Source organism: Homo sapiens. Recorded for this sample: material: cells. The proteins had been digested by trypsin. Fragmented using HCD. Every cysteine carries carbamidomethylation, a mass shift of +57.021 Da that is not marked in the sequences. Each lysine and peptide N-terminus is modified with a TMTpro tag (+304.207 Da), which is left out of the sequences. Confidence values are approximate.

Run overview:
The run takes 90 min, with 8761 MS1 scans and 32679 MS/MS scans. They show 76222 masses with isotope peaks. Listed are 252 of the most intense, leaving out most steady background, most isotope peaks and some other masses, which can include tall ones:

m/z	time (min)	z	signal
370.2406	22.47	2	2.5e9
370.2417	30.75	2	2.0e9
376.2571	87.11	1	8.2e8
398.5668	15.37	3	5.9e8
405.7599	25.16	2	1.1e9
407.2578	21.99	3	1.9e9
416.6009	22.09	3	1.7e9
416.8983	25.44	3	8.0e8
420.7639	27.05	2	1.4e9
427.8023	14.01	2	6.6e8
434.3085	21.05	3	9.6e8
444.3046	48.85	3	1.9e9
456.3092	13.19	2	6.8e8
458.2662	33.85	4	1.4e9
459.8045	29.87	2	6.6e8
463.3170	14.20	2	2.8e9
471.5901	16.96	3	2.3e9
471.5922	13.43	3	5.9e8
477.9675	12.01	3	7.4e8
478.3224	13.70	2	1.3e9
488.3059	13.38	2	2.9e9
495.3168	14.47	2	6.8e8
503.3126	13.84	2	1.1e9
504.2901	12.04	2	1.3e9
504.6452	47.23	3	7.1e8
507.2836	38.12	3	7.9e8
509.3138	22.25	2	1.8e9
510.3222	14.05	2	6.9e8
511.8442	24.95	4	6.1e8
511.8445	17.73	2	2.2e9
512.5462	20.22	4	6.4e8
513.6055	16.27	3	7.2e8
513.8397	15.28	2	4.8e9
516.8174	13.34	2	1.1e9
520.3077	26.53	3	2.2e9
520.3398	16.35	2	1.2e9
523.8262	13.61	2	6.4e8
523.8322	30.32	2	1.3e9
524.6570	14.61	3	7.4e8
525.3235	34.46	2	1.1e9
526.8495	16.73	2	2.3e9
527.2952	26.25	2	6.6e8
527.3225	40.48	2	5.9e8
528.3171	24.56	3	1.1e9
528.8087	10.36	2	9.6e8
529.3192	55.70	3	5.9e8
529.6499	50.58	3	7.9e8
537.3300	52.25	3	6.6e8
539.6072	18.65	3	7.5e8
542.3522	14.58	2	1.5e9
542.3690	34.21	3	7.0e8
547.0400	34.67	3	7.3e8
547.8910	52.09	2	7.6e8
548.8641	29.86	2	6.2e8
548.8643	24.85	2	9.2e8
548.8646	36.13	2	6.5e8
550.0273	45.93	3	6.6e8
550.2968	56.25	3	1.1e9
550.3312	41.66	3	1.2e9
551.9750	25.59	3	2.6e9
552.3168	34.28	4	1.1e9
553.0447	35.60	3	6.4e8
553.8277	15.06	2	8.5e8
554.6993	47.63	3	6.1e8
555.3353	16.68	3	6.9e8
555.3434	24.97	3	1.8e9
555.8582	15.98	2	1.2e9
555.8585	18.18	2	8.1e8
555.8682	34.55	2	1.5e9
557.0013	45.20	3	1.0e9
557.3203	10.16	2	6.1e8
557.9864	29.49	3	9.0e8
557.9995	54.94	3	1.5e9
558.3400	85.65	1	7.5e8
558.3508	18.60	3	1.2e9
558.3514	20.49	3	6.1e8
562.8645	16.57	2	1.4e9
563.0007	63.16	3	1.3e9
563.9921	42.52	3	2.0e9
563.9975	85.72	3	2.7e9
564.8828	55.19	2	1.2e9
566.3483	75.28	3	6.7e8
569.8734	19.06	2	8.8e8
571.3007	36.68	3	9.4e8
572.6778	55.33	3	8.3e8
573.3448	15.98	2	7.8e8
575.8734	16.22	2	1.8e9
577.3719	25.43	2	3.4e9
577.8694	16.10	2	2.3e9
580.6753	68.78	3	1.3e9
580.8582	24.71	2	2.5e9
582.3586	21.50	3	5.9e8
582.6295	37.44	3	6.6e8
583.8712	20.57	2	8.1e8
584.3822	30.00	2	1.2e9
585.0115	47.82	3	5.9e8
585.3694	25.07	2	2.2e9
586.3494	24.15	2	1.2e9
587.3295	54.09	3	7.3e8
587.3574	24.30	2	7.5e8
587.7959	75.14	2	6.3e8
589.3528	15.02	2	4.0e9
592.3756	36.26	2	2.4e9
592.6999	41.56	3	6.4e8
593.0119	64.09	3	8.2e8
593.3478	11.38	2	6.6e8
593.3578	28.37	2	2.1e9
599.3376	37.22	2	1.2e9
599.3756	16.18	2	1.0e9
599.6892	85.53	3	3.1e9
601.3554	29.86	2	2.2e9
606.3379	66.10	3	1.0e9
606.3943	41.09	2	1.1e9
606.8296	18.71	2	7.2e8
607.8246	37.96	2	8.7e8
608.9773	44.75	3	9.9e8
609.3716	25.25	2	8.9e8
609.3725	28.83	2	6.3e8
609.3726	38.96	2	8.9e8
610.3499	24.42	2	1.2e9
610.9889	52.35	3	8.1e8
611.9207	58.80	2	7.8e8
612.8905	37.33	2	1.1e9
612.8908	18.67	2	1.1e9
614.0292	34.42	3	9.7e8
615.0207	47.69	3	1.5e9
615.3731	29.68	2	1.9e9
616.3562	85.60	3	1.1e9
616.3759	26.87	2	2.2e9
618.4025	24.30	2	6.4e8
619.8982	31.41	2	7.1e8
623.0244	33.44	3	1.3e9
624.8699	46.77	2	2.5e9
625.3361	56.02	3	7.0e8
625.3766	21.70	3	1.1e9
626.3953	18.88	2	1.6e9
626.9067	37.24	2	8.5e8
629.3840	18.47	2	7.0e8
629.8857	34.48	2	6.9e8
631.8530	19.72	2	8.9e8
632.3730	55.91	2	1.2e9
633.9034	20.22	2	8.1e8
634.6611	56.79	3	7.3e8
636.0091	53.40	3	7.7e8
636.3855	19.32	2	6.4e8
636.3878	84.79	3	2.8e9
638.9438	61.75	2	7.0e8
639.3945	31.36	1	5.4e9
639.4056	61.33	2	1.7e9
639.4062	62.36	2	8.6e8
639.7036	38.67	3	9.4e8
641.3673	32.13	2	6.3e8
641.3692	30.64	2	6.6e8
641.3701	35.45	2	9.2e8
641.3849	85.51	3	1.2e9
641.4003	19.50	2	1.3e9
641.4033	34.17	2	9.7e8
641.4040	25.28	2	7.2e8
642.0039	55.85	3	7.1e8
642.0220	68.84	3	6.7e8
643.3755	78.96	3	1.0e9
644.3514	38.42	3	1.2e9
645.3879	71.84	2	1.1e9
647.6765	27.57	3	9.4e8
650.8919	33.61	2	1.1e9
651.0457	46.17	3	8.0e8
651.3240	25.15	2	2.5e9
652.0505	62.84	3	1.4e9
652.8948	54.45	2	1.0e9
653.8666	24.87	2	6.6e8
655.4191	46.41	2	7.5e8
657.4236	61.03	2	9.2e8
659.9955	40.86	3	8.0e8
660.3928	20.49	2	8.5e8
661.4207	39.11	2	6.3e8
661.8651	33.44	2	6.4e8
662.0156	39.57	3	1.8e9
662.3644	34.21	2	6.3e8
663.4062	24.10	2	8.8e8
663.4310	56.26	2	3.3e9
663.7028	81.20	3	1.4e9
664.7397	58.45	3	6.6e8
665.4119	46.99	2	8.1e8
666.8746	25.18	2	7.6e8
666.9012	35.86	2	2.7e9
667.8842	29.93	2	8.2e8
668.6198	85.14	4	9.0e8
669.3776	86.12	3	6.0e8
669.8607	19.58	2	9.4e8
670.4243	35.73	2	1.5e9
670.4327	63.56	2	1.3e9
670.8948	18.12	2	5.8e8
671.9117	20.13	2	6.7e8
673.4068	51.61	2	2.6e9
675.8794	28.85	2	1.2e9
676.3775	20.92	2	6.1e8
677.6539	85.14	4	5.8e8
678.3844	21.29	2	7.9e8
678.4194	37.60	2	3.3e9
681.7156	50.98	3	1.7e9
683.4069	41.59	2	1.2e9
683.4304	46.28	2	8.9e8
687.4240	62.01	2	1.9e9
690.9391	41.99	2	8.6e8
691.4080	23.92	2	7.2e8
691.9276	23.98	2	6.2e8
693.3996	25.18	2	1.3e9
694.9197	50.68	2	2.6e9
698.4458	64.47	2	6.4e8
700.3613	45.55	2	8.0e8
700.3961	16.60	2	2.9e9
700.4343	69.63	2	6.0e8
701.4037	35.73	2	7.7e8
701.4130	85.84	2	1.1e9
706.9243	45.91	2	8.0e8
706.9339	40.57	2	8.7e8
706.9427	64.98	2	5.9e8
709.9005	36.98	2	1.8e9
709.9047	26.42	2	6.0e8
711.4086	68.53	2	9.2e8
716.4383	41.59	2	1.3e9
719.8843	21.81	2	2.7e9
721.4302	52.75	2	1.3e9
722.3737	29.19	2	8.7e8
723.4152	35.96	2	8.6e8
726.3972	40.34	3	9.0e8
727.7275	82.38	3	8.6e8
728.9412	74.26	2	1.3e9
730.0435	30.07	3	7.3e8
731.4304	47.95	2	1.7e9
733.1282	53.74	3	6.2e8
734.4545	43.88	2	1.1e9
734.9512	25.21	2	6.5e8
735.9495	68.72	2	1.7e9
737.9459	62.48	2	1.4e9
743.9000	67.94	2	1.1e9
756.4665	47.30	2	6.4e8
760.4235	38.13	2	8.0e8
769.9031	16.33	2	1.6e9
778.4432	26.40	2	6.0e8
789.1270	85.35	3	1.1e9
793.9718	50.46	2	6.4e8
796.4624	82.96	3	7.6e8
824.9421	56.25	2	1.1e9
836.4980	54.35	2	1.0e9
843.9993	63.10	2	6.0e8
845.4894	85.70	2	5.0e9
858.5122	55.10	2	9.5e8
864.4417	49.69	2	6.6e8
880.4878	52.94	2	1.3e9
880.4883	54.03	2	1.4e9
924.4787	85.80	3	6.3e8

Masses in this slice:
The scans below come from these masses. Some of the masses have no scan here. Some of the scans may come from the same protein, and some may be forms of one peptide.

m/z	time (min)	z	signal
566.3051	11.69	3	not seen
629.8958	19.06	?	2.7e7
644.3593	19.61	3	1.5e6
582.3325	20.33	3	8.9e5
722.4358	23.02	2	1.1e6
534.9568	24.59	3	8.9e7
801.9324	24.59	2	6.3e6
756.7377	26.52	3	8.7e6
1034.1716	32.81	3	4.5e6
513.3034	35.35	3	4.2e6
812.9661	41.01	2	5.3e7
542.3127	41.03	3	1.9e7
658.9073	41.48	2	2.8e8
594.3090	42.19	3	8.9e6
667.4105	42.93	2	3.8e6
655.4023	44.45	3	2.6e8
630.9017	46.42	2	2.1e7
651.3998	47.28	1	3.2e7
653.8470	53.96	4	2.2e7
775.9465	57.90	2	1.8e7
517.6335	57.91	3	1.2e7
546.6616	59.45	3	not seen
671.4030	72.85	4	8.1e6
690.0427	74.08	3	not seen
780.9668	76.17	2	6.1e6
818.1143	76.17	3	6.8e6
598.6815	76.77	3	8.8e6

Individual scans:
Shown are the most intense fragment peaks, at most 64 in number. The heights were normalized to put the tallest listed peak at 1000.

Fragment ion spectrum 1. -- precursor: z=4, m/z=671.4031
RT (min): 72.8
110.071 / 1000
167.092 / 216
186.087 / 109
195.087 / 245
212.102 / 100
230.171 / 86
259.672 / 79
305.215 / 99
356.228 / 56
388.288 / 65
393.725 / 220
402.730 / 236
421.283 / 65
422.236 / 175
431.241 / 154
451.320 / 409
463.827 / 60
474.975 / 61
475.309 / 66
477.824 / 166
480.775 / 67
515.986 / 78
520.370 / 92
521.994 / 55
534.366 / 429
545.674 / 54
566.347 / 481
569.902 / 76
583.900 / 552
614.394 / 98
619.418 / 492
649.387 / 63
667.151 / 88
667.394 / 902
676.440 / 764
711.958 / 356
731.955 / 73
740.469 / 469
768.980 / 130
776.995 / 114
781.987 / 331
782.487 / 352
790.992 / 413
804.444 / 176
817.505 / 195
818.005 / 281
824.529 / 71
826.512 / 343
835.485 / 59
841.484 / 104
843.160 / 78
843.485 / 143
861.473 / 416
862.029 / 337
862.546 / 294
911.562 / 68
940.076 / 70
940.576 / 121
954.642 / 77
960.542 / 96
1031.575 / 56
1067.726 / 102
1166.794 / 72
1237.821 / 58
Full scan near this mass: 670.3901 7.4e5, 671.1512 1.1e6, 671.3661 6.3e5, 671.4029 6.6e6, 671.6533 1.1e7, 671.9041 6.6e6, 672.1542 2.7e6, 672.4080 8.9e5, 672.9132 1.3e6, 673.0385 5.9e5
Best candidate: GRLPLLLVANAGTAAVGHTDK
Chance of being right: 99%
Annotation: immonium H at 110.071; int(GH-CO) at 167.092; int(AN) at 186.087; int(GH) at 195.087; b(2)^2 at 259.672; whole tag at 305.215; b(4)-NH3^2 at 356.228; y(4)-H2O^2 at 393.725; y(4)^2 at 402.730; b(5)^2 at 421.283; y(5)-H2O^2 at 422.236; y(5)^2 at 431.241; y(1) at 451.320; b(6)^2 at 477.824; y(6)^2 at 480.775; b(7)^2 at 534.366; y(2) at 566.347; b(8)^2 at 583.900; b(3)-NH3 at 614.394; b(9)^2 at 619.418; y(3)-H2O at 649.387; parent-NH3^4 at 667.151; y(3) at 667.394; b(10)^2 at 676.440; b(11)^2 at 711.958; b(12)-NH3^2 at 731.955; b(12)^2 at 740.469; b(13)-H2O^2 at 781.987; b(13)-NH3^2 at 782.487; b(13)^2 at 790.992; b(14)-H2O^2 at 817.505; b(14)-NH3^2 at 818.005; b(5)-NH3 at 824.529; b(14)^2 at 826.512; y(5) at 861.473; b(15)^2 at 862.029; b(16)^2 at 911.562; b(17)^2 at 940.076; b(17)^2 iso1 at 940.576; b(6) at 954.642; y(6) at 960.542; y(7) at 1031.575; b(7) at 1067.726; b(8) at 1166.794; b(9) at 1237.821

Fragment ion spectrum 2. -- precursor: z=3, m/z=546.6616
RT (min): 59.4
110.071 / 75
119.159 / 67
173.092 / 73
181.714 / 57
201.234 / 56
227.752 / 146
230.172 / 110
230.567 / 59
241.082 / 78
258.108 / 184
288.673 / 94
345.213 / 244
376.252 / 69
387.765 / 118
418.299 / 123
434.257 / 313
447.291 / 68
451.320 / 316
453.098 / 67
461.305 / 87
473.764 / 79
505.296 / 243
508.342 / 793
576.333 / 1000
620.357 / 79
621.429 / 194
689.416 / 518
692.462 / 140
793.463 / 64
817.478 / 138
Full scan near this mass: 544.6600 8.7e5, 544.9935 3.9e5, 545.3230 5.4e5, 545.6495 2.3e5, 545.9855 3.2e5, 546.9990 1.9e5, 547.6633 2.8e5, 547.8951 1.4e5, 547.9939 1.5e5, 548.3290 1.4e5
Best candidate: AEALQEALGK
Chance of being right: 99%
Annotation: int(QE) at 258.108; b(1) at 376.252; y(1) at 451.320; b(2) at 505.296; y(2) at 508.342; b(3) at 576.333; y(3) at 621.429; b(4) at 689.416; y(4) at 692.462; b(5) at 817.478

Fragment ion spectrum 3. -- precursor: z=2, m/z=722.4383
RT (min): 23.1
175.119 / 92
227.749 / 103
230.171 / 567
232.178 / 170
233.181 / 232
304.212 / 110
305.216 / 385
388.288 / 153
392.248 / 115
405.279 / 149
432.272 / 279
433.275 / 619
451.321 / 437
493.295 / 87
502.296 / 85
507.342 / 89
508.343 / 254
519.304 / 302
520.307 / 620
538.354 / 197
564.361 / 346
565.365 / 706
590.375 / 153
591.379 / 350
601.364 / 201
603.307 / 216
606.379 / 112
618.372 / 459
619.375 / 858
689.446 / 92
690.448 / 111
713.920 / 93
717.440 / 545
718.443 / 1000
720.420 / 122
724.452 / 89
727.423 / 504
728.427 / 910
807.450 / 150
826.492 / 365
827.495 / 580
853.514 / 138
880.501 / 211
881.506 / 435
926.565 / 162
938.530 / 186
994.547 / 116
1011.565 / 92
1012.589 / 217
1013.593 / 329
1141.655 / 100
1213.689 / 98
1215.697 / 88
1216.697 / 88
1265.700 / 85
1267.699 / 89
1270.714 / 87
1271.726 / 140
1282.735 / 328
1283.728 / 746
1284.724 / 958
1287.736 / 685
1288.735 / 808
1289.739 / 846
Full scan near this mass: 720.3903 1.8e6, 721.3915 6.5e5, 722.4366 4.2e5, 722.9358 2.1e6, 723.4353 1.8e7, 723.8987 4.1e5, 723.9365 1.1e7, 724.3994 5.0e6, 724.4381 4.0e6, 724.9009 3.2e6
Best candidate: STLNSVSK
Chance of being right: 90%
Annotation: whole tag at 305.216; b(1) at 392.248; y(1) at 451.321; b(2) at 493.295; y(2) at 538.354; b(3) at 606.379; parent-NH3^2 at 713.920; b(4) at 720.420; y(4) at 724.452; b(5) at 807.450

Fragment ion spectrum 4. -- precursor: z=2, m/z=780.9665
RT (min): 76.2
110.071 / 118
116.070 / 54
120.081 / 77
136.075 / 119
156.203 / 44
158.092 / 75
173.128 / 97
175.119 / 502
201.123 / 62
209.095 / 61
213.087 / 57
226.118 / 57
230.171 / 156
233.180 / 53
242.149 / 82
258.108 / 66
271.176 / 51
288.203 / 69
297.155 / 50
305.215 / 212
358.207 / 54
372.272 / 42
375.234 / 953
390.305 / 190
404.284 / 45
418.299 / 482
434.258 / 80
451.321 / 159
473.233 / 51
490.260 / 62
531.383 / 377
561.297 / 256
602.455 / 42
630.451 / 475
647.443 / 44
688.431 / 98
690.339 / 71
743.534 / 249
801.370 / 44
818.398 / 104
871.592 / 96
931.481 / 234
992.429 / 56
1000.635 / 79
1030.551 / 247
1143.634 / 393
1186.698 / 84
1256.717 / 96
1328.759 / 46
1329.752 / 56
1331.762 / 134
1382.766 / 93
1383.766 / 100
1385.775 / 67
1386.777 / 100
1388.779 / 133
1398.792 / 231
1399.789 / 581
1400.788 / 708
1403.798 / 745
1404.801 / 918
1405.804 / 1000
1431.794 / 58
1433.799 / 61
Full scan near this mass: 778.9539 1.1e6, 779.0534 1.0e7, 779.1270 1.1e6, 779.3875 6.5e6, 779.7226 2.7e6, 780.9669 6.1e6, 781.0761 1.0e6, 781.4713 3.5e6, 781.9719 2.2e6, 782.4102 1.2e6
Best candidate: LLVLQEADSIR
Chance of being right: 99%
Annotation: y(1)-NH3 at 158.092; int(SI-CO) at 173.128; y(1) at 175.119; int(SI) at 201.123; int(LQ) at 242.149; int(QE) at 258.108; y(2)-NH3 at 271.176; y(2) at 288.203; whole tag at 305.215; y(3)-NH3 at 358.207; y(3) at 375.234; a(1) at 390.305; b(1) at 418.299; y(4)-NH3 at 473.233; y(4) at 490.260; b(2) at 531.383; y(5) at 561.297; a(3) at 602.455; b(3) at 630.451; y(6) at 690.339; b(4) at 743.534; y(7)-NH3 at 801.370; y(7) at 818.398; b(5) at 871.592; y(8) at 931.481; b(6) at 1000.635; y(9) at 1030.551; y(10) at 1143.634; b(8) at 1186.698

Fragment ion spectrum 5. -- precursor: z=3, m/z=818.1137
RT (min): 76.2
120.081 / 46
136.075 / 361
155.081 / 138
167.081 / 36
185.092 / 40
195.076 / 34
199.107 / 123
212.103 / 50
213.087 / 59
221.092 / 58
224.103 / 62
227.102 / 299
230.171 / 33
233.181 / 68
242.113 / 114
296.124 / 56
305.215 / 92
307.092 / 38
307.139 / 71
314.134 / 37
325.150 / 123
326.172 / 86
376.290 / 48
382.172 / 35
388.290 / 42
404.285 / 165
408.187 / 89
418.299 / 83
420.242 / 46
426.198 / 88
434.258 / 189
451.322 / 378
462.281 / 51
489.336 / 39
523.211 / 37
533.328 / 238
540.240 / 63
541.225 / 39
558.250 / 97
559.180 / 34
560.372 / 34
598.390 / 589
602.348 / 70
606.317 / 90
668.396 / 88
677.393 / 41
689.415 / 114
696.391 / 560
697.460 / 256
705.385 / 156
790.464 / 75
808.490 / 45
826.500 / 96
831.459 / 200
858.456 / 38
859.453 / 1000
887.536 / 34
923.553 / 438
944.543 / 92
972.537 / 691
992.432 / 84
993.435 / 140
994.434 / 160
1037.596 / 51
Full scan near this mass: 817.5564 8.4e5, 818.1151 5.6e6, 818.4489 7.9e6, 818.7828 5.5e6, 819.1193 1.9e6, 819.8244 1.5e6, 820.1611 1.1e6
Best candidate: VEYYIPGSTTNPEVFK
Chance of being right: 99%
Annotation: immonium F at 120.081; immonium Y at 136.075; int(PG) at 155.081; int(PE-CO) at 199.107; int(NP) at 212.103; int(PGS-H2O) at 224.103; int(PE) at 227.102; int(PGS) at 242.113; whole tag at 305.215; int(PEV) at 326.172; a(1) at 376.290; b(1) at 404.285; y(1) at 451.322; y(5)^2 at 462.281; b(2) at 533.328; int(PGSTTN) at 558.250; y(2) at 598.390; a(3) at 668.396; b(3) at 696.391; y(3) at 697.460; y(4)-H2O at 808.490; y(4) at 826.500; a(4) at 831.459; b(4) at 859.453; y(5) at 923.553; a(5) at 944.543; b(5) at 972.537; y(6) at 1037.596

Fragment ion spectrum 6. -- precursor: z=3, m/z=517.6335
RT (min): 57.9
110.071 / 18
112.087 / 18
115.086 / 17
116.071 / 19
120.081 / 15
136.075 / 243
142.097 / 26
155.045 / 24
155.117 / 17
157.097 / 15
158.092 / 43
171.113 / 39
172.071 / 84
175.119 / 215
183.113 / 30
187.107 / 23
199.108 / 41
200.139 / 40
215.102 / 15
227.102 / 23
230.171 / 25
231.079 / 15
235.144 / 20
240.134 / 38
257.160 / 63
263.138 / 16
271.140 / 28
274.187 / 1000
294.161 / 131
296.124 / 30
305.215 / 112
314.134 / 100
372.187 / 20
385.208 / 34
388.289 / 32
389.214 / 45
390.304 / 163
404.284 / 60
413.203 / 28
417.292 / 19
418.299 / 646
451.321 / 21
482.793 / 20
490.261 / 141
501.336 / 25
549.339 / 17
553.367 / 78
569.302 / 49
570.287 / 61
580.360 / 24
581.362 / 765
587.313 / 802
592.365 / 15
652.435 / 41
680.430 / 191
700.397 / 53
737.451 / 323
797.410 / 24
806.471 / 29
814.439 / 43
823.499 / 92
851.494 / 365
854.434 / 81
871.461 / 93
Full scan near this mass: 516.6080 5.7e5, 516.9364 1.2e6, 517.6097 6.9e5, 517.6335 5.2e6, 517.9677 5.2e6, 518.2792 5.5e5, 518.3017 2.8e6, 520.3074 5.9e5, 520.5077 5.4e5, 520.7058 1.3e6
Best candidate: IYVGNLPTDVR
Chance of being right: 99%
Annotation: immonium R-NH3 at 112.087; immonium Y at 136.075; int(VG) at 157.097; y(1)-NH3 at 158.092; int(PT-CO) at 171.113; int(GN) at 172.071; y(1) at 175.119; int(DV-CO) at 187.107; int(PT) at 199.108; int(DV) at 215.102; int(YV-CO) at 235.144; y(2)-NH3 at 257.160; int(YV) at 263.138; int(VGN) at 271.140; y(2) at 274.187; y(5)^2 at 294.161; int(PTD-H2O) at 296.124; whole tag at 305.215; int(PTD) at 314.134; y(3)-NH3 at 372.187; y(3) at 389.214; a(1) at 390.304; int(PTDV) at 413.203; b(1) at 418.299; y(4) at 490.261; a(2) at 553.367; y(5)-H2O at 569.302; y(5)-NH3 at 570.287; b(2) at 581.362; y(5) at 587.313; a(3) at 652.435; b(3) at 680.430; y(6) at 700.397; b(4) at 737.451; y(7)-NH3 at 797.410; y(7) at 814.439; a(5) at 823.499; b(5) at 851.494; y(8)-NH3 at 854.434; y(8) at 871.461

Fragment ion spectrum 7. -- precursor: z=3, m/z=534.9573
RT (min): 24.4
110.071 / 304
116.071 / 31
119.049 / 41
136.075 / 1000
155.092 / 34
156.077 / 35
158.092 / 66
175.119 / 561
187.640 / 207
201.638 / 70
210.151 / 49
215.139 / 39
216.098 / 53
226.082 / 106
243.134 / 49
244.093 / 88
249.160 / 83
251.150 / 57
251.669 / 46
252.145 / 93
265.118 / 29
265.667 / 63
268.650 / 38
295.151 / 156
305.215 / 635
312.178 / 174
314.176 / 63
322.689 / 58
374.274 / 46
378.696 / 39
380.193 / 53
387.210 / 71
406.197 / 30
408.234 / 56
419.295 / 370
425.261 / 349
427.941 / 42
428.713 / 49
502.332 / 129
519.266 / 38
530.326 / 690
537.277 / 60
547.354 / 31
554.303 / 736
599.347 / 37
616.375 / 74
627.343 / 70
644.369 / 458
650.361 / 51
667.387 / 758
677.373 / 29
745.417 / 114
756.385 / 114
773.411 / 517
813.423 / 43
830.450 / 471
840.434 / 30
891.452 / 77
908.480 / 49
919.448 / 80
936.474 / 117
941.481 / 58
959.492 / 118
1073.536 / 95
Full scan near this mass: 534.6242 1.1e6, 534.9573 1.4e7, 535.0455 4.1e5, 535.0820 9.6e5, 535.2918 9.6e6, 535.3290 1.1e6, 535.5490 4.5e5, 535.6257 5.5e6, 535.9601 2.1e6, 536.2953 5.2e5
Best candidate: PQNEYIELHR
Chance of being right: 99%
Annotation: immonium H at 110.071; immonium Y at 136.075; y(1)-NH3 at 158.092; y(1) at 175.119; int(IE-CO) at 215.139; int(NE-CO) at 216.098; int(NE-H2O) at 226.082; int(IE) at 243.134; int(NE) at 244.093; int(LH) at 251.150; y(4)-H2O^2 at 268.650; y(2)-NH3 at 295.151; whole tag at 305.215; y(2) at 312.178; a(1) at 374.274; int(ELH) at 380.193; int(EYI) at 406.197; y(3)-NH3 at 408.234; y(3) at 425.261; a(2) at 502.332; b(2) at 530.326; y(8)^2 at 537.277; y(4) at 554.303; a(3) at 616.375; b(3)-NH3 at 627.343; b(3) at 644.369; y(5)-NH3 at 650.361; y(5) at 667.387; a(4) at 745.417; b(4)-NH3 at 756.385; b(4) at 773.411; y(6)-NH3 at 813.423; y(6) at 830.450; a(5) at 908.480; b(5)-NH3 at 919.448; b(5) at 936.474; y(7)-H2O at 941.481; y(7) at 959.492; y(8) at 1073.536

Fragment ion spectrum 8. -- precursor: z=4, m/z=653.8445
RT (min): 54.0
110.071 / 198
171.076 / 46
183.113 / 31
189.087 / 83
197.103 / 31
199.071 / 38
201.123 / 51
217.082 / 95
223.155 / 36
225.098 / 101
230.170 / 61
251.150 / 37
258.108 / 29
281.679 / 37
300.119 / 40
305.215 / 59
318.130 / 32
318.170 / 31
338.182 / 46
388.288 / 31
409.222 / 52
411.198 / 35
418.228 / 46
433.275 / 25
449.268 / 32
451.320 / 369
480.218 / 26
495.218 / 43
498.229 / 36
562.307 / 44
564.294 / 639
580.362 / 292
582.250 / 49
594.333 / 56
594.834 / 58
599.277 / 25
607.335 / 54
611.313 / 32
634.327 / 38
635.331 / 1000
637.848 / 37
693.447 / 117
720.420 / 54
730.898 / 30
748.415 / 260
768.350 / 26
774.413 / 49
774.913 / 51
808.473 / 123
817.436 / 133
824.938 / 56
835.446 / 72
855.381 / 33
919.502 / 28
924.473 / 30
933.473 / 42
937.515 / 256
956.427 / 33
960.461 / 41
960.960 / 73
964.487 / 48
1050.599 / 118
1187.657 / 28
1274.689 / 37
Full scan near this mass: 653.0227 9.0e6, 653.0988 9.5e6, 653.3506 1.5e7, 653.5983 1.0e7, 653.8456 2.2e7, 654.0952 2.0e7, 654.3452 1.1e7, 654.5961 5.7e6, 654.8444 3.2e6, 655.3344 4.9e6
Best candidate: GSDALSETSSVSHIEDLEK
Chance of being right: 99%
Annotation: immonium H at 110.071; int(TS-H2O) at 171.076; int(LS-H2O) at 183.113; int(TS) at 189.087; int(SH-CO) at 197.103; int(SE-H2O) at 199.071; int(LS) at 201.123; int(SE) at 217.082; int(HI-CO) at 223.155; int(SH) at 225.098; int(HI) at 251.150; y(2)-H2O^2 at 281.679; int(SET-H2O) at 300.119; whole tag at 305.215; int(SET) at 318.130; int(SHI) at 338.182; int(SVSH) at 411.198; b(2) at 449.268; y(1) at 451.320; int(HIED) at 495.218; b(3) at 564.294; y(2) at 580.362; y(7)^2 at 594.333; y(7)^2 iso1 at 594.834; a(4) at 607.335; b(4) at 635.331; y(8)^2 at 637.848; y(3) at 693.447; a(5) at 720.420; y(10)^2 at 730.898; b(5) at 748.415; y(11)^2 at 774.413; y(11)^2 iso1 at 774.913; y(4) at 808.473; b(6)-H2O at 817.436; y(12)^2 at 824.938; b(6) at 835.446; y(5)-H2O at 919.502; y(5) at 937.515; b(16)^2 at 960.461; b(16)^2 iso1 at 960.960; b(7) at 964.487; y(6) at 1050.599; y(7) at 1187.657; y(8) at 1274.689

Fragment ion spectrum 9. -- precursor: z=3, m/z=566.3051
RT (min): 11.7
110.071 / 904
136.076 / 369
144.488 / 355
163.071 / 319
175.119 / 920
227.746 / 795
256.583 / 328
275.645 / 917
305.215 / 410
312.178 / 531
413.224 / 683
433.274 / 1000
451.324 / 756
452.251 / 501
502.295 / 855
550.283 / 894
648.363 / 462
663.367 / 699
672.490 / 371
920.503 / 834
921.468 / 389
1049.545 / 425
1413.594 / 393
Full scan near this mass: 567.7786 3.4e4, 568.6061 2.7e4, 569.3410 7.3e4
Best candidate: QSQESGLLHTHR
Chance of being right: 99%
Annotation: immonium H at 110.071; y(1) at 175.119; y(4)^2 at 275.645; whole tag at 305.215; y(2) at 312.178; y(3) at 413.224; b(1) at 433.274; b(2)-H2O at 502.295; y(4) at 550.283; b(3) at 648.363; y(5) at 663.367; y(8) at 920.503; y(9) at 1049.545

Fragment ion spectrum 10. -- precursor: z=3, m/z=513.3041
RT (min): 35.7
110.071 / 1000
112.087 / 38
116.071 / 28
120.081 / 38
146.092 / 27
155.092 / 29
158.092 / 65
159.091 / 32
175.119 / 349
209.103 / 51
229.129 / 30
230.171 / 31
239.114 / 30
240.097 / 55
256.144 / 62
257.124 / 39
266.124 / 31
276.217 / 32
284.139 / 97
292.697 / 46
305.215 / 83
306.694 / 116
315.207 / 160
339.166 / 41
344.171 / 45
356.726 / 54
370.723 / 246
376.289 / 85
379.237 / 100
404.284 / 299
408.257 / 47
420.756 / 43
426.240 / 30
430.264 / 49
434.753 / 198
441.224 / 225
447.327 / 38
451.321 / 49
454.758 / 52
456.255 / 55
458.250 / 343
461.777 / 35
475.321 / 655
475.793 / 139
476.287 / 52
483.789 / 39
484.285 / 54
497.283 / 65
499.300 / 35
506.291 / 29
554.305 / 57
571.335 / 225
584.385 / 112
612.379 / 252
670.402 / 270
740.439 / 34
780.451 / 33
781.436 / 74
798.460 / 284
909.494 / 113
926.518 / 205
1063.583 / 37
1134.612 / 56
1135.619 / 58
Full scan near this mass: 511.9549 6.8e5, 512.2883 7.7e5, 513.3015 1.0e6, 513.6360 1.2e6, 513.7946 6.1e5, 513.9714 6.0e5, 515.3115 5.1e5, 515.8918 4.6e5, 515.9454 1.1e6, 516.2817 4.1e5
Best candidate: VAHQQVLPWR
Chance of being right: 99%
Annotation: immonium H at 110.071; immonium R-NH3 at 112.087; y(1)-NH3 at 158.092; immonium W at 159.091; y(1) at 175.119; int(AH) at 209.103; int(QQ-CO) at 229.129; int(PW-CO) at 256.144; int(QQ) at 257.124; int(HQ) at 266.124; int(PW) at 284.139; whole tag at 305.215; b(3)^2 at 306.694; y(2)-NH3 at 344.171; b(4)^2 at 370.723; a(1) at 376.289; b(1) at 404.284; b(5)-NH3^2 at 426.240; b(5)^2 at 434.753; y(3)-NH3 at 441.224; a(2) at 447.327; y(3) at 458.250; b(2) at 475.321; b(6)^2 at 484.285; y(4)-NH3 at 554.305; y(4) at 571.335; a(3) at 584.385; b(3) at 612.379; y(5) at 670.402; b(4) at 740.439; y(6)-NH3 at 781.436; y(6) at 798.460; y(7)-NH3 at 909.494; y(7) at 926.518; y(8) at 1063.583; y(9) at 1134.612; y(9) iso1 at 1135.619

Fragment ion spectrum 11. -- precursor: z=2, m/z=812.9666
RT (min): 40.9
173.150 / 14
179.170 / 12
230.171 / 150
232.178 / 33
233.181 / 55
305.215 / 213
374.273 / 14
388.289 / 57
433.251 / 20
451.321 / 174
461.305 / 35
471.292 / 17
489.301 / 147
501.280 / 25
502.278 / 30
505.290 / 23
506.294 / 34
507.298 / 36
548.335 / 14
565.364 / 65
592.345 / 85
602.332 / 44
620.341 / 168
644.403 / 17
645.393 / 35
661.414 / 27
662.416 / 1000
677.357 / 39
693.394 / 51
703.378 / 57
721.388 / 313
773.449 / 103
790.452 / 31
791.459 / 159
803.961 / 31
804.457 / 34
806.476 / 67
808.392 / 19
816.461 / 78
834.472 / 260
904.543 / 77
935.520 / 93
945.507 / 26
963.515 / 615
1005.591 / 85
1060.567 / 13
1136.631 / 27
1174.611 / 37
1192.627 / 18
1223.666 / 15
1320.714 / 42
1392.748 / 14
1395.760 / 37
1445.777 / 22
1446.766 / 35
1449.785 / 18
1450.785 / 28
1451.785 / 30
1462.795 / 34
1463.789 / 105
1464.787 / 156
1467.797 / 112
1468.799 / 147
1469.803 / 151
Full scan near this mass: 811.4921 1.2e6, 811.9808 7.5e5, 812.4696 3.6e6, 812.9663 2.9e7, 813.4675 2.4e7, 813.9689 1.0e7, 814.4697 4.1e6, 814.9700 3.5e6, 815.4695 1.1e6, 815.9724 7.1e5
Best candidate: PSMTLEPNK
Chance of being right: 99%
Annotation: whole tag at 305.215; a(1) at 374.273; y(1) at 451.321; a(2) at 461.305; b(2)-H2O at 471.292; b(2) at 489.301; y(2)-NH3 at 548.335; y(2) at 565.364; a(3) at 592.345; b(3)-H2O at 602.332; b(3) at 620.341; y(3)-H2O at 644.403; y(3)-NH3 at 645.393; y(3) at 662.416; a(4) at 693.394; b(4)-H2O at 703.378; b(4) at 721.388; y(4)-H2O at 773.449; y(4) at 791.459; parent-H2O^2 at 803.961; parent-NH3^2 at 804.457; a(5) at 806.476; b(5)-H2O at 816.461; b(5) at 834.472; y(5) at 904.543; a(6) at 935.520; b(6)-H2O at 945.507; b(6) at 963.515; y(6) at 1005.591; b(7) at 1060.567; y(7) at 1136.631; b(8) at 1174.611; y(8) at 1223.666

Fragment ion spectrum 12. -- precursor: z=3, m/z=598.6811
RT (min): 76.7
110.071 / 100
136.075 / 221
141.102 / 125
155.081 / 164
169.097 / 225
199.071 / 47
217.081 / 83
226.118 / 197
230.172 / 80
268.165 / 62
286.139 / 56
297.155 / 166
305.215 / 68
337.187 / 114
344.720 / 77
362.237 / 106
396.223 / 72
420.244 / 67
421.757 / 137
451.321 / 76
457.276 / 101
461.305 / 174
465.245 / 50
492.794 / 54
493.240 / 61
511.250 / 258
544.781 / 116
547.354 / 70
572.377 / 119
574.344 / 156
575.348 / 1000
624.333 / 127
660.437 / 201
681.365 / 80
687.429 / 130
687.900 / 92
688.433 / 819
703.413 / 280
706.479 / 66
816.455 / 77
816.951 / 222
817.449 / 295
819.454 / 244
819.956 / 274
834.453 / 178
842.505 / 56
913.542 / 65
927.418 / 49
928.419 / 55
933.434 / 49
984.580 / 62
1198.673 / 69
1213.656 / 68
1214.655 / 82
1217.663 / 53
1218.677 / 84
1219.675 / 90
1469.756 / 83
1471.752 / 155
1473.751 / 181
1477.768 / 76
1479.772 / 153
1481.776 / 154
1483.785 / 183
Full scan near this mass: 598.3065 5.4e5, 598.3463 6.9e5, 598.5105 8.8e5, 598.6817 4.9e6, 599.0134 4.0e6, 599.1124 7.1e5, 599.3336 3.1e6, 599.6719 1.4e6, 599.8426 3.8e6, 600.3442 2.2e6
Best candidate: unassigned

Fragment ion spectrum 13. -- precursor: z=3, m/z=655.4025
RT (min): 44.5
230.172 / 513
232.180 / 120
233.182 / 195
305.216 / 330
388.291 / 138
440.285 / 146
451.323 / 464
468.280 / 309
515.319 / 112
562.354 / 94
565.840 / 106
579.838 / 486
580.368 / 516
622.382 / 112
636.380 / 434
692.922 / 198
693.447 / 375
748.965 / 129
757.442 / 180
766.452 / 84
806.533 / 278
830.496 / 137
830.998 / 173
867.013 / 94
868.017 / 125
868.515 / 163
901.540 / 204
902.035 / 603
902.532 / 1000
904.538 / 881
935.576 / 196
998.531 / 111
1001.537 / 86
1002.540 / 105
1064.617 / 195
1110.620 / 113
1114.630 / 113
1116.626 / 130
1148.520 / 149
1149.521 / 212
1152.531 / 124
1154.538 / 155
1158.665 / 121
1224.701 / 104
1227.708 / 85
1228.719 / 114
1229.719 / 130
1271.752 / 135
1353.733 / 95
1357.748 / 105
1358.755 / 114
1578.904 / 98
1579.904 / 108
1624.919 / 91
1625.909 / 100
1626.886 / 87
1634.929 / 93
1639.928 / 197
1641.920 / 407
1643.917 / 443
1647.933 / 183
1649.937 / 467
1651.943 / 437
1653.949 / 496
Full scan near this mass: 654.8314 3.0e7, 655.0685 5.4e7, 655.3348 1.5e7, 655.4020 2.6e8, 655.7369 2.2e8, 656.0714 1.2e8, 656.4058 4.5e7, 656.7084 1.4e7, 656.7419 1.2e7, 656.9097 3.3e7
Best candidate: YKEELIEK
Chance of being right: 99%
Annotation: whole tag at 305.216; a(1) at 440.285; y(1) at 451.323; b(1) at 468.280; b(3)^2 at 515.319; y(2)-H2O at 562.354; b(4)^2 at 579.838; y(2) at 580.368; b(5)^2 at 636.380; b(6)^2 at 692.922; y(3) at 693.447; y(7)^2 at 748.965; b(7)^2 at 757.442; y(4) at 806.533; y(5) at 935.576; y(6) at 1064.617; b(4) at 1158.665; b(5) at 1271.752

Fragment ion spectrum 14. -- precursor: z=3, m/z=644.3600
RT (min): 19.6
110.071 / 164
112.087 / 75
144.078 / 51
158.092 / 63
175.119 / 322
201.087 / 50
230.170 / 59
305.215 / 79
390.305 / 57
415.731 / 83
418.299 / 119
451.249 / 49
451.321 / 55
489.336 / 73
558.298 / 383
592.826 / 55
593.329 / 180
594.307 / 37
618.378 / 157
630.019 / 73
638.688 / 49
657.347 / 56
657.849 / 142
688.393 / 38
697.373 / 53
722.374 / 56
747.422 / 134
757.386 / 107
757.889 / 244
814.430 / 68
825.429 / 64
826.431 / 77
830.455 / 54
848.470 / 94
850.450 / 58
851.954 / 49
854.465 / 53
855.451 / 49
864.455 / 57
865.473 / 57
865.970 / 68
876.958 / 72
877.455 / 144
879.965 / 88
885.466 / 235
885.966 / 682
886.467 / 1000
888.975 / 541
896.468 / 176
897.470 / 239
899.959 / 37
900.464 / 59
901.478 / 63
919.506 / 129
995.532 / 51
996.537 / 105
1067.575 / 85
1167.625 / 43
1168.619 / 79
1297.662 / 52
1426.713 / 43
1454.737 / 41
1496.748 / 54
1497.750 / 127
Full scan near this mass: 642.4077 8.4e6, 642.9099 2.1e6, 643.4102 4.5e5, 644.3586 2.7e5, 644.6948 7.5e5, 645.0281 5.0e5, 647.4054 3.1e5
Best candidate: IAEETAVAQRPGGATR
Chance of being right: 99%
Annotation: immonium R-NH3 at 112.087; y(1)-NH3 at 158.092; y(1) at 175.119; whole tag at 305.215; a(1) at 390.305; b(1) at 418.299; b(2) at 489.336; y(6) at 558.298; y(12)^2 at 592.826; b(3) at 618.378; parent-NH3^3 at 638.688; y(13)^2 at 657.347; y(7)-NH3 at 697.373; b(4) at 747.422; y(15)^2 at 757.386; y(8)-NH3 at 825.429; b(5)-H2O at 830.455; b(5) at 848.470; y(9)-NH3 at 896.468; b(6) at 919.506; y(10)-NH3 at 995.532; y(12)-NH3 at 1167.625; y(15)-NH3 at 1496.748

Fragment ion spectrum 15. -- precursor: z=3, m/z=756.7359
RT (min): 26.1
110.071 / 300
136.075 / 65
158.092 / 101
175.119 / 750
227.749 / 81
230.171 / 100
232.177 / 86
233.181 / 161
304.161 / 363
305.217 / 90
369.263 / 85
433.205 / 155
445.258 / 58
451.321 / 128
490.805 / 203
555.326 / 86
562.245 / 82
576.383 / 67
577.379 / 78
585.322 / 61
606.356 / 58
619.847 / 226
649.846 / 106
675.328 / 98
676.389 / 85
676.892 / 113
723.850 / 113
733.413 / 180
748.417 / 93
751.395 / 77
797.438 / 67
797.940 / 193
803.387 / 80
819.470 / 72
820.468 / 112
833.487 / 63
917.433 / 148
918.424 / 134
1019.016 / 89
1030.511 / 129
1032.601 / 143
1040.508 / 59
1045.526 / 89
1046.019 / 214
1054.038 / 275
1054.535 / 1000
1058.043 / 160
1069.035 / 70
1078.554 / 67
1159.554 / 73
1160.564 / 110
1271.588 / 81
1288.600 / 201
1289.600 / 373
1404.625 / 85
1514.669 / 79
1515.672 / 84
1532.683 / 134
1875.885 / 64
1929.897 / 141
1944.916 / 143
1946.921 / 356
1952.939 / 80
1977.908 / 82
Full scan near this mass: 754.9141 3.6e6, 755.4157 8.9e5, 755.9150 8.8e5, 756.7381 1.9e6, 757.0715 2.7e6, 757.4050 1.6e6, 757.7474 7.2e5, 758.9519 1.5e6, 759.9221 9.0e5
Best candidate: KQDEEINQIEEER
Chance of being right: 99%
Annotation: y(1)-NH3 at 158.092; y(1) at 175.119; y(2) at 304.161; whole tag at 305.217; b(1)^2 at 369.263; y(3) at 433.205; b(3)^2 at 490.805; b(4)^2 at 555.326; y(4) at 562.245; b(5)^2 at 619.847; y(5) at 675.328; b(6)^2 at 676.389; b(6)^2 iso1 at 676.892; b(7)^2 at 733.413; b(8)^2 at 797.438; y(6) at 803.387; y(7) at 917.433; y(8) at 1030.511; y(9) at 1159.554; y(10)-NH3 at 1271.588; y(10) at 1288.600; y(12)-NH3 at 1514.669; y(12)-NH3 iso1 at 1515.672

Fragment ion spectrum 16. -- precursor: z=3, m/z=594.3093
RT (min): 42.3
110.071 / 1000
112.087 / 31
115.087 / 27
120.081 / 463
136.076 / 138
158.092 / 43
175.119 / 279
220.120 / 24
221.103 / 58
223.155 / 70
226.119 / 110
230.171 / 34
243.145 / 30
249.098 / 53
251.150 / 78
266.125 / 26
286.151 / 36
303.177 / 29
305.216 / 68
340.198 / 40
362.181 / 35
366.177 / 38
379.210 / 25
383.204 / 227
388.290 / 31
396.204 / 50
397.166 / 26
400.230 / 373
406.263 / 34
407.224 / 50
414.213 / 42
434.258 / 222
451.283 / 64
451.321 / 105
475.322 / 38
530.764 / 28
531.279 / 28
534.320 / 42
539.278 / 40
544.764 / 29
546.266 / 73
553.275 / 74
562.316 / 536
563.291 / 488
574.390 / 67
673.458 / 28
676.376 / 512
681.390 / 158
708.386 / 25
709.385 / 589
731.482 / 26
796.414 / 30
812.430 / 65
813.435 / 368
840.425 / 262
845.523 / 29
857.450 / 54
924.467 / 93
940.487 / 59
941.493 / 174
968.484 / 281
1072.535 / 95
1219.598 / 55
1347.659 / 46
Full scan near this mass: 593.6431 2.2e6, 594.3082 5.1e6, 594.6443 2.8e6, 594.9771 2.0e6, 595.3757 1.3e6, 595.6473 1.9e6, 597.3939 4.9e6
Best candidate: EQFMQHLYPQR
Chance of being right: 99%
Annotation: immonium H at 110.071; immonium R-NH3 at 112.087; immonium F at 120.081; immonium Y at 136.076; y(1)-NH3 at 158.092; y(1) at 175.119; int(HL-CO) at 223.155; int(PQ) at 226.119; int(HL) at 251.150; int(QH) at 266.125; y(2)-NH3 at 286.151; y(2) at 303.177; whole tag at 305.216; int(QHL) at 379.210; y(3)-NH3 at 383.204; int(MQH) at 397.166; y(3) at 400.230; a(1) at 406.263; y(6)^2 at 407.224; int(HLY) at 414.213; b(1) at 434.258; a(2) at 534.320; b(6)-NH3^2 at 544.764; y(4)-NH3 at 546.266; b(6)^2 at 553.275; b(2) at 562.316; y(4) at 563.291; y(5) at 676.376; a(3) at 681.390; b(3) at 709.385; y(6)-NH3 at 796.414; a(4) at 812.430; y(6) at 813.435; b(4) at 840.425; y(7)-NH3 at 924.467; a(5) at 940.487; y(7) at 941.493; b(5) at 968.484; y(8) at 1072.535; y(9) at 1219.598; y(10) at 1347.659

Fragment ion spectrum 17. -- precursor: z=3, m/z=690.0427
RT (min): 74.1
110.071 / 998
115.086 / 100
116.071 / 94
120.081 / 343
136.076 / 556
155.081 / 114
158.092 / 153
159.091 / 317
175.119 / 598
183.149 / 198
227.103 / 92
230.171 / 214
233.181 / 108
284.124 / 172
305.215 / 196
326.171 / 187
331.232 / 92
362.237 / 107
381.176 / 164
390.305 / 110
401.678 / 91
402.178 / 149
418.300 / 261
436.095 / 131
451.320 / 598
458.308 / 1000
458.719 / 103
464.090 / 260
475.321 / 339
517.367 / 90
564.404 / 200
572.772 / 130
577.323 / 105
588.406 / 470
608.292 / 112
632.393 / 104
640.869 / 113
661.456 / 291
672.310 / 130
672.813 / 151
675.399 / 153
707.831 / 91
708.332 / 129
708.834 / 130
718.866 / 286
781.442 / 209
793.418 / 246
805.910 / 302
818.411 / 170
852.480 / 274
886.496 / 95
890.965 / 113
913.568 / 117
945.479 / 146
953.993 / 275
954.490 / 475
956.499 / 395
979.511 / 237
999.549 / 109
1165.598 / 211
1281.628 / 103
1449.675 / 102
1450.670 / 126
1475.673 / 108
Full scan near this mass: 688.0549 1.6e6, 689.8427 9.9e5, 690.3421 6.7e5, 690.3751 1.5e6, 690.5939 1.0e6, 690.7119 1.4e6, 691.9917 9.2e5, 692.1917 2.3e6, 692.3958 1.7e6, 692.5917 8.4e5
Best candidate: LVDRDSVWGYDLGLR
Chance of being right: 99%
Annotation: immonium Y at 136.076; y(1)-NH3 at 158.092; immonium W at 159.091; y(1) at 175.119; whole tag at 305.215; a(1) at 390.305; b(1) at 418.300; y(4) at 458.308; b(2) at 517.367; b(3) at 632.393; y(12)^2 at 718.866; y(7) at 793.418; b(11)^2 at 805.910; b(5)-NH3 at 886.496; b(13)^2 at 890.965; y(10) at 1165.598

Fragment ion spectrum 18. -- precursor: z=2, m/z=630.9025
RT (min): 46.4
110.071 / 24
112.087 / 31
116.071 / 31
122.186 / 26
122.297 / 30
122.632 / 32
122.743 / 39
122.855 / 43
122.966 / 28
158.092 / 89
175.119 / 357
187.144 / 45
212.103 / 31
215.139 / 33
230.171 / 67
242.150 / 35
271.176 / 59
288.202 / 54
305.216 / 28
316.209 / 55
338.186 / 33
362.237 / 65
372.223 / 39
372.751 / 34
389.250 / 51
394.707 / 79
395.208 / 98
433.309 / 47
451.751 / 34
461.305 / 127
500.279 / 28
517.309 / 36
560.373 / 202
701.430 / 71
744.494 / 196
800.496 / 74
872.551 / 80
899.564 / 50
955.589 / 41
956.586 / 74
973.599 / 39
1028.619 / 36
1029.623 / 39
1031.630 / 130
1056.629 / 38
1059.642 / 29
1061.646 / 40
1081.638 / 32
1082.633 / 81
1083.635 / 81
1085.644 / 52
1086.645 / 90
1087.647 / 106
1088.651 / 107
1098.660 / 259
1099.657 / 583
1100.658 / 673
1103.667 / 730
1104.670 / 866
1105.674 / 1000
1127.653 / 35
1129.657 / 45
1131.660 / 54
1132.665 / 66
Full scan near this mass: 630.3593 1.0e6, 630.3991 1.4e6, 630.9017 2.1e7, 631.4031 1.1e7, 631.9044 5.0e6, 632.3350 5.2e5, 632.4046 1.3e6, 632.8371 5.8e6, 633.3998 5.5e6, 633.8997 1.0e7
Best candidate: GVVALQTLR
Chance of being right: 99%
Annotation: immonium R-NH3 at 112.087; y(1)-NH3 at 158.092; y(1) at 175.119; y(2)-NH3 at 271.176; y(2) at 288.202; whole tag at 305.216; b(1) at 362.237; y(3)-NH3 at 372.223; y(3) at 389.250; a(2) at 433.309; b(2) at 461.305; y(4)-NH3 at 500.279; y(4) at 517.309; b(3) at 560.373; y(6) at 701.430; b(5) at 744.494; y(7) at 800.496; b(6) at 872.551; y(8) at 899.564; b(7)-H2O at 955.589; b(7) at 973.599

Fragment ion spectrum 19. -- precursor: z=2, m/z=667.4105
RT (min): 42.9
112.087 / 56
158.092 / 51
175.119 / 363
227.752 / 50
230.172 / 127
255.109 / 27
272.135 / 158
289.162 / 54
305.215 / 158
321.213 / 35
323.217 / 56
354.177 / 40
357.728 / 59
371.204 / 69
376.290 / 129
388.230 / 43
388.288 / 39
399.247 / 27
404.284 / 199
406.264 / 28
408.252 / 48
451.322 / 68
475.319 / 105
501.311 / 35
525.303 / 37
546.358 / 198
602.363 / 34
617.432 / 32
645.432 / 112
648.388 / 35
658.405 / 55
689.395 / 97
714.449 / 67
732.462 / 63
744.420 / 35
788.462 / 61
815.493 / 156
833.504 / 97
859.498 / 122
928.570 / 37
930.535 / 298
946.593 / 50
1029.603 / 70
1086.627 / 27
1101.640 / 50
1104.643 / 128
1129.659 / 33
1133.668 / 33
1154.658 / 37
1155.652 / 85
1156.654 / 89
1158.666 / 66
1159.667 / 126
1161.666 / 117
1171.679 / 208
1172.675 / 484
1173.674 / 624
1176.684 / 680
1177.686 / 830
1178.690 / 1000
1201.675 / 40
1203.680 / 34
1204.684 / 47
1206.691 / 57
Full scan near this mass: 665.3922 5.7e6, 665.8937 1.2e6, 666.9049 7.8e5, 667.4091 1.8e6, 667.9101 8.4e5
Best candidate: VAAVSTIVNR
Chance of being right: 99%
Annotation: immonium R-NH3 at 112.087; y(1)-NH3 at 158.092; y(1) at 175.119; y(2)-NH3 at 272.135; y(2) at 289.162; whole tag at 305.215; y(3)-NH3 at 371.204; a(1) at 376.290; y(3) at 388.230; b(1) at 404.284; b(2) at 475.319; y(4) at 501.311; b(3) at 546.358; y(5) at 602.363; a(4) at 617.432; b(4) at 645.432; parent-H2O^2 at 658.405; y(6) at 689.395; b(5)-H2O at 714.449; b(5) at 732.462; y(7) at 788.462; b(6)-H2O at 815.493; b(6) at 833.504; y(8) at 859.498; b(7)-H2O at 928.570; y(9) at 930.535; b(7) at 946.593

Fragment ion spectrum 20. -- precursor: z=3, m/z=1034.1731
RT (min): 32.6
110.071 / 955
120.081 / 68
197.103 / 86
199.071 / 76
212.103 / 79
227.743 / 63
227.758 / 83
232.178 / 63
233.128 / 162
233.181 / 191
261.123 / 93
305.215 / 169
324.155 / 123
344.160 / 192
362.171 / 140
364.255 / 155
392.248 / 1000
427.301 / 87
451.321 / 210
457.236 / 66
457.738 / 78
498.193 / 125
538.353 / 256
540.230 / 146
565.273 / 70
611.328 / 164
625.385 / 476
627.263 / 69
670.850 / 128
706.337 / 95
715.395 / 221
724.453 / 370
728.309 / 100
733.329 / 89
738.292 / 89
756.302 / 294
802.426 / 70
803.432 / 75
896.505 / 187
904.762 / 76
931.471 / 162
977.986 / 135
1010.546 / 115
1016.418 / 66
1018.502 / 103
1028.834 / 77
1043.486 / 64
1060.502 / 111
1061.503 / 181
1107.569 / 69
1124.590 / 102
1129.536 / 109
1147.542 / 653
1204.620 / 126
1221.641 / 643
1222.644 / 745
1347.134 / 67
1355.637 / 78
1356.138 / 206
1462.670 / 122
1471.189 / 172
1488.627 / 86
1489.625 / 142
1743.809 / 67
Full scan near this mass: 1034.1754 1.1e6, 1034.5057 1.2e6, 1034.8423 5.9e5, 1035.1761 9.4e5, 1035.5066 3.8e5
Best candidate: SPPESESEPYTFSHPNNGDVSSK
Chance of being right: 99%
Annotation: immonium H at 110.071; immonium F at 120.081; int(PN) at 212.103; int(PY-CO) at 233.128; int(PY) at 261.123; whole tag at 305.215; int(PPE) at 324.155; int(PYT-H2O) at 344.160; int(PYT) at 362.171; a(1) at 364.255; b(1) at 392.248; y(1) at 451.321; int(PNNGD) at 498.193; y(2) at 538.353; int(PPESE) at 540.230; y(9)^2 at 611.328; y(3) at 625.385; int(PPESES) at 627.263; y(10)-H2O^2 at 670.850; b(4) at 715.395; y(4) at 724.453; int(PYTFSH) at 733.329; b(5) at 802.426; y(6) at 896.505; b(6) at 931.471; y(7) at 1010.546; b(7) at 1018.502; y(8)-NH3 at 1107.569; y(8) at 1124.590; b(8)-H2O at 1129.536; b(8) at 1147.542; y(9)-NH3 at 1204.620; y(9) at 1221.641; y(9) iso1 at 1222.644

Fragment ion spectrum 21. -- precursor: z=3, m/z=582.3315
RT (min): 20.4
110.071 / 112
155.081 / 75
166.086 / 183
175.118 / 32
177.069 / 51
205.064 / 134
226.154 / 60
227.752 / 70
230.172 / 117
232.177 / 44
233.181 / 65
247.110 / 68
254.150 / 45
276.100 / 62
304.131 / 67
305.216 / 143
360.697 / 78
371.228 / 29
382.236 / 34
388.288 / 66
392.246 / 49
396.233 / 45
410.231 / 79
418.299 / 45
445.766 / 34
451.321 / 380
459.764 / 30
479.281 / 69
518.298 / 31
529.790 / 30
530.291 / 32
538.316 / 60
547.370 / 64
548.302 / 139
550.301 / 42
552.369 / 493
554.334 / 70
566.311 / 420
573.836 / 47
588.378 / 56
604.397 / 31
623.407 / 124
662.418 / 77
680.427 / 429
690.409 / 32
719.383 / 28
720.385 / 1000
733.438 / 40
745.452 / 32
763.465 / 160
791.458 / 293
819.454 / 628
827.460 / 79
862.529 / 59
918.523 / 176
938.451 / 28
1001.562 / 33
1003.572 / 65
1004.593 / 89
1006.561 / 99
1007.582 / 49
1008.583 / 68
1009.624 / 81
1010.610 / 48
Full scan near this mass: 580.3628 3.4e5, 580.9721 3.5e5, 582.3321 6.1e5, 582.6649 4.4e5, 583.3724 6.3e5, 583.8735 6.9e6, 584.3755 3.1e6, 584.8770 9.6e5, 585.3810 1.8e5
Best candidate: SSSPGVVM[Oxidation]GATK
Chance of being right: 99%
Annotation: int(PG) at 155.081; int(M[Oxidation]G-CO) at 177.069; int(M[Oxidation]G) at 205.064; int(VM[Oxidation]) at 247.110; int(PGV) at 254.150; int(M[Oxidation]GA) at 276.100; int(VM[Oxidation]G) at 304.131; whole tag at 305.216; b(1) at 392.246; y(1) at 451.321; b(2) at 479.281; a(3) at 538.316; b(3)-H2O at 548.302; y(2) at 552.369; b(3) at 566.311; y(3) at 623.407; y(4)-H2O at 662.418; y(4) at 680.427; b(5) at 720.385; y(5)-CH4SO at 763.465; a(6) at 791.458; b(6) at 819.454; y(5) at 827.460; y(6)-CH4SO at 862.529; b(7) at 918.523; b(8)-CH4SO at 1001.562; y(7)-H2O at 1007.582; y(7)-NH3 at 1008.583

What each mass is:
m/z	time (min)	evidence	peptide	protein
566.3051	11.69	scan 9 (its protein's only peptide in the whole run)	QSQESGLLHTHR	TFAP2A (rests on one peptide)
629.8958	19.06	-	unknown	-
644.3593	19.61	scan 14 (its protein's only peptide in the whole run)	IAEETAVAQRPGGATR	GOLGA1 (rests on one peptide)
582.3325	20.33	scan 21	SSSPGVVM[Oxidation]GATK	AP4B1
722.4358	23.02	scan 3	STLNSVSK	PNPLA8
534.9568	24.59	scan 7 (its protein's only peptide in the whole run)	PQNEYIELHR	NSA2 (rests on one peptide)
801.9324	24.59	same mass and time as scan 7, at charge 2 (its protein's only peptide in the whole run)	PQNEYIELHR	NSA2 (rests on one peptide)
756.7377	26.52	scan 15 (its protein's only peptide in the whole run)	KQDEEINQIEEER	SH2D4A (rests on one peptide)
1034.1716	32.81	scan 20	SPPESESEPYTFSHPNNGDVSSK	CDCP1
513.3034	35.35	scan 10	VAHQQVLPWR	AP4B1
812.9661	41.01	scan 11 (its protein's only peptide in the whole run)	PSMTLEPNK	CD276 (rests on one peptide)
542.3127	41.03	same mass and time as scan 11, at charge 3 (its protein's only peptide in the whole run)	PSMTLEPNK	CD276 (rests on one peptide)
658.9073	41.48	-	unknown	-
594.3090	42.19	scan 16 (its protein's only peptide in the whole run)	EQFMQHLYPQR	TYW5 (rests on one peptide)
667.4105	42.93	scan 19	VAAVSTIVNR	PNPLA8
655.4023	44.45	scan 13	YKEELIEK	RPL26L1
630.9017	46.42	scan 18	GVVALQTLR	PNPLA8
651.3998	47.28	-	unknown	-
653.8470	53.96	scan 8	GSDALSETSSVSHIEDLEK	PDXDC1
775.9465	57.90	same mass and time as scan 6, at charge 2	IYVGNLPTDVR	SRSF9
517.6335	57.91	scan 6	IYVGNLPTDVR	SRSF9
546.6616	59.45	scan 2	AEALQEALGK	CEP250
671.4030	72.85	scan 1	GRLPLLLVANAGTAAVGHTDK	PDXDC1 (or a close relative)
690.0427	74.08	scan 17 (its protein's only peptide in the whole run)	LVDRDSVWGYDLGLR	MYORG (rests on one peptide)
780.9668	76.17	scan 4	LLVLQEADSIR	CEP250
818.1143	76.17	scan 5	VEYYIPGSTTNPEVFK	CDCP1
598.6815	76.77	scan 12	unknown	-

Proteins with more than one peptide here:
- Scans 1 and 8: 2 peptides of Pyridoxal-dependent decarboxylase domain-containing protein 1 (PDXDC1, Q6P996). These scans cover residues 232-252 and 713-731 of its 788 residues. 1 of the peptides could also come from a close relative.
- Scans 2 and 4: 2 peptides of Centrosome-associated protein CEP250 (CEP250, Q9BV73). These scans cover residues 1068-1078 and 1963-1972 of its 2442 residues.
- Scans 3, 18 and 19: 3 peptides of Calcium-independent phospholipase A2-gamma (PNPLA8, Q9NP80). These scans cover residues 106-113, 454-462 and 562-571 of its 782 residues.
- Scans 5 and 20: 2 peptides of CUB domain-containing protein 1 (CDCP1, Q9H5V8). These scans cover residues 281-296 and 797-819 of its 836 residues.
- Scans 10 and 21: 2 peptides of AP-4 complex subunit beta-1 (AP4B1, Q9Y6B7). These scans cover residues 246-257 and 640-649 of its 739 residues.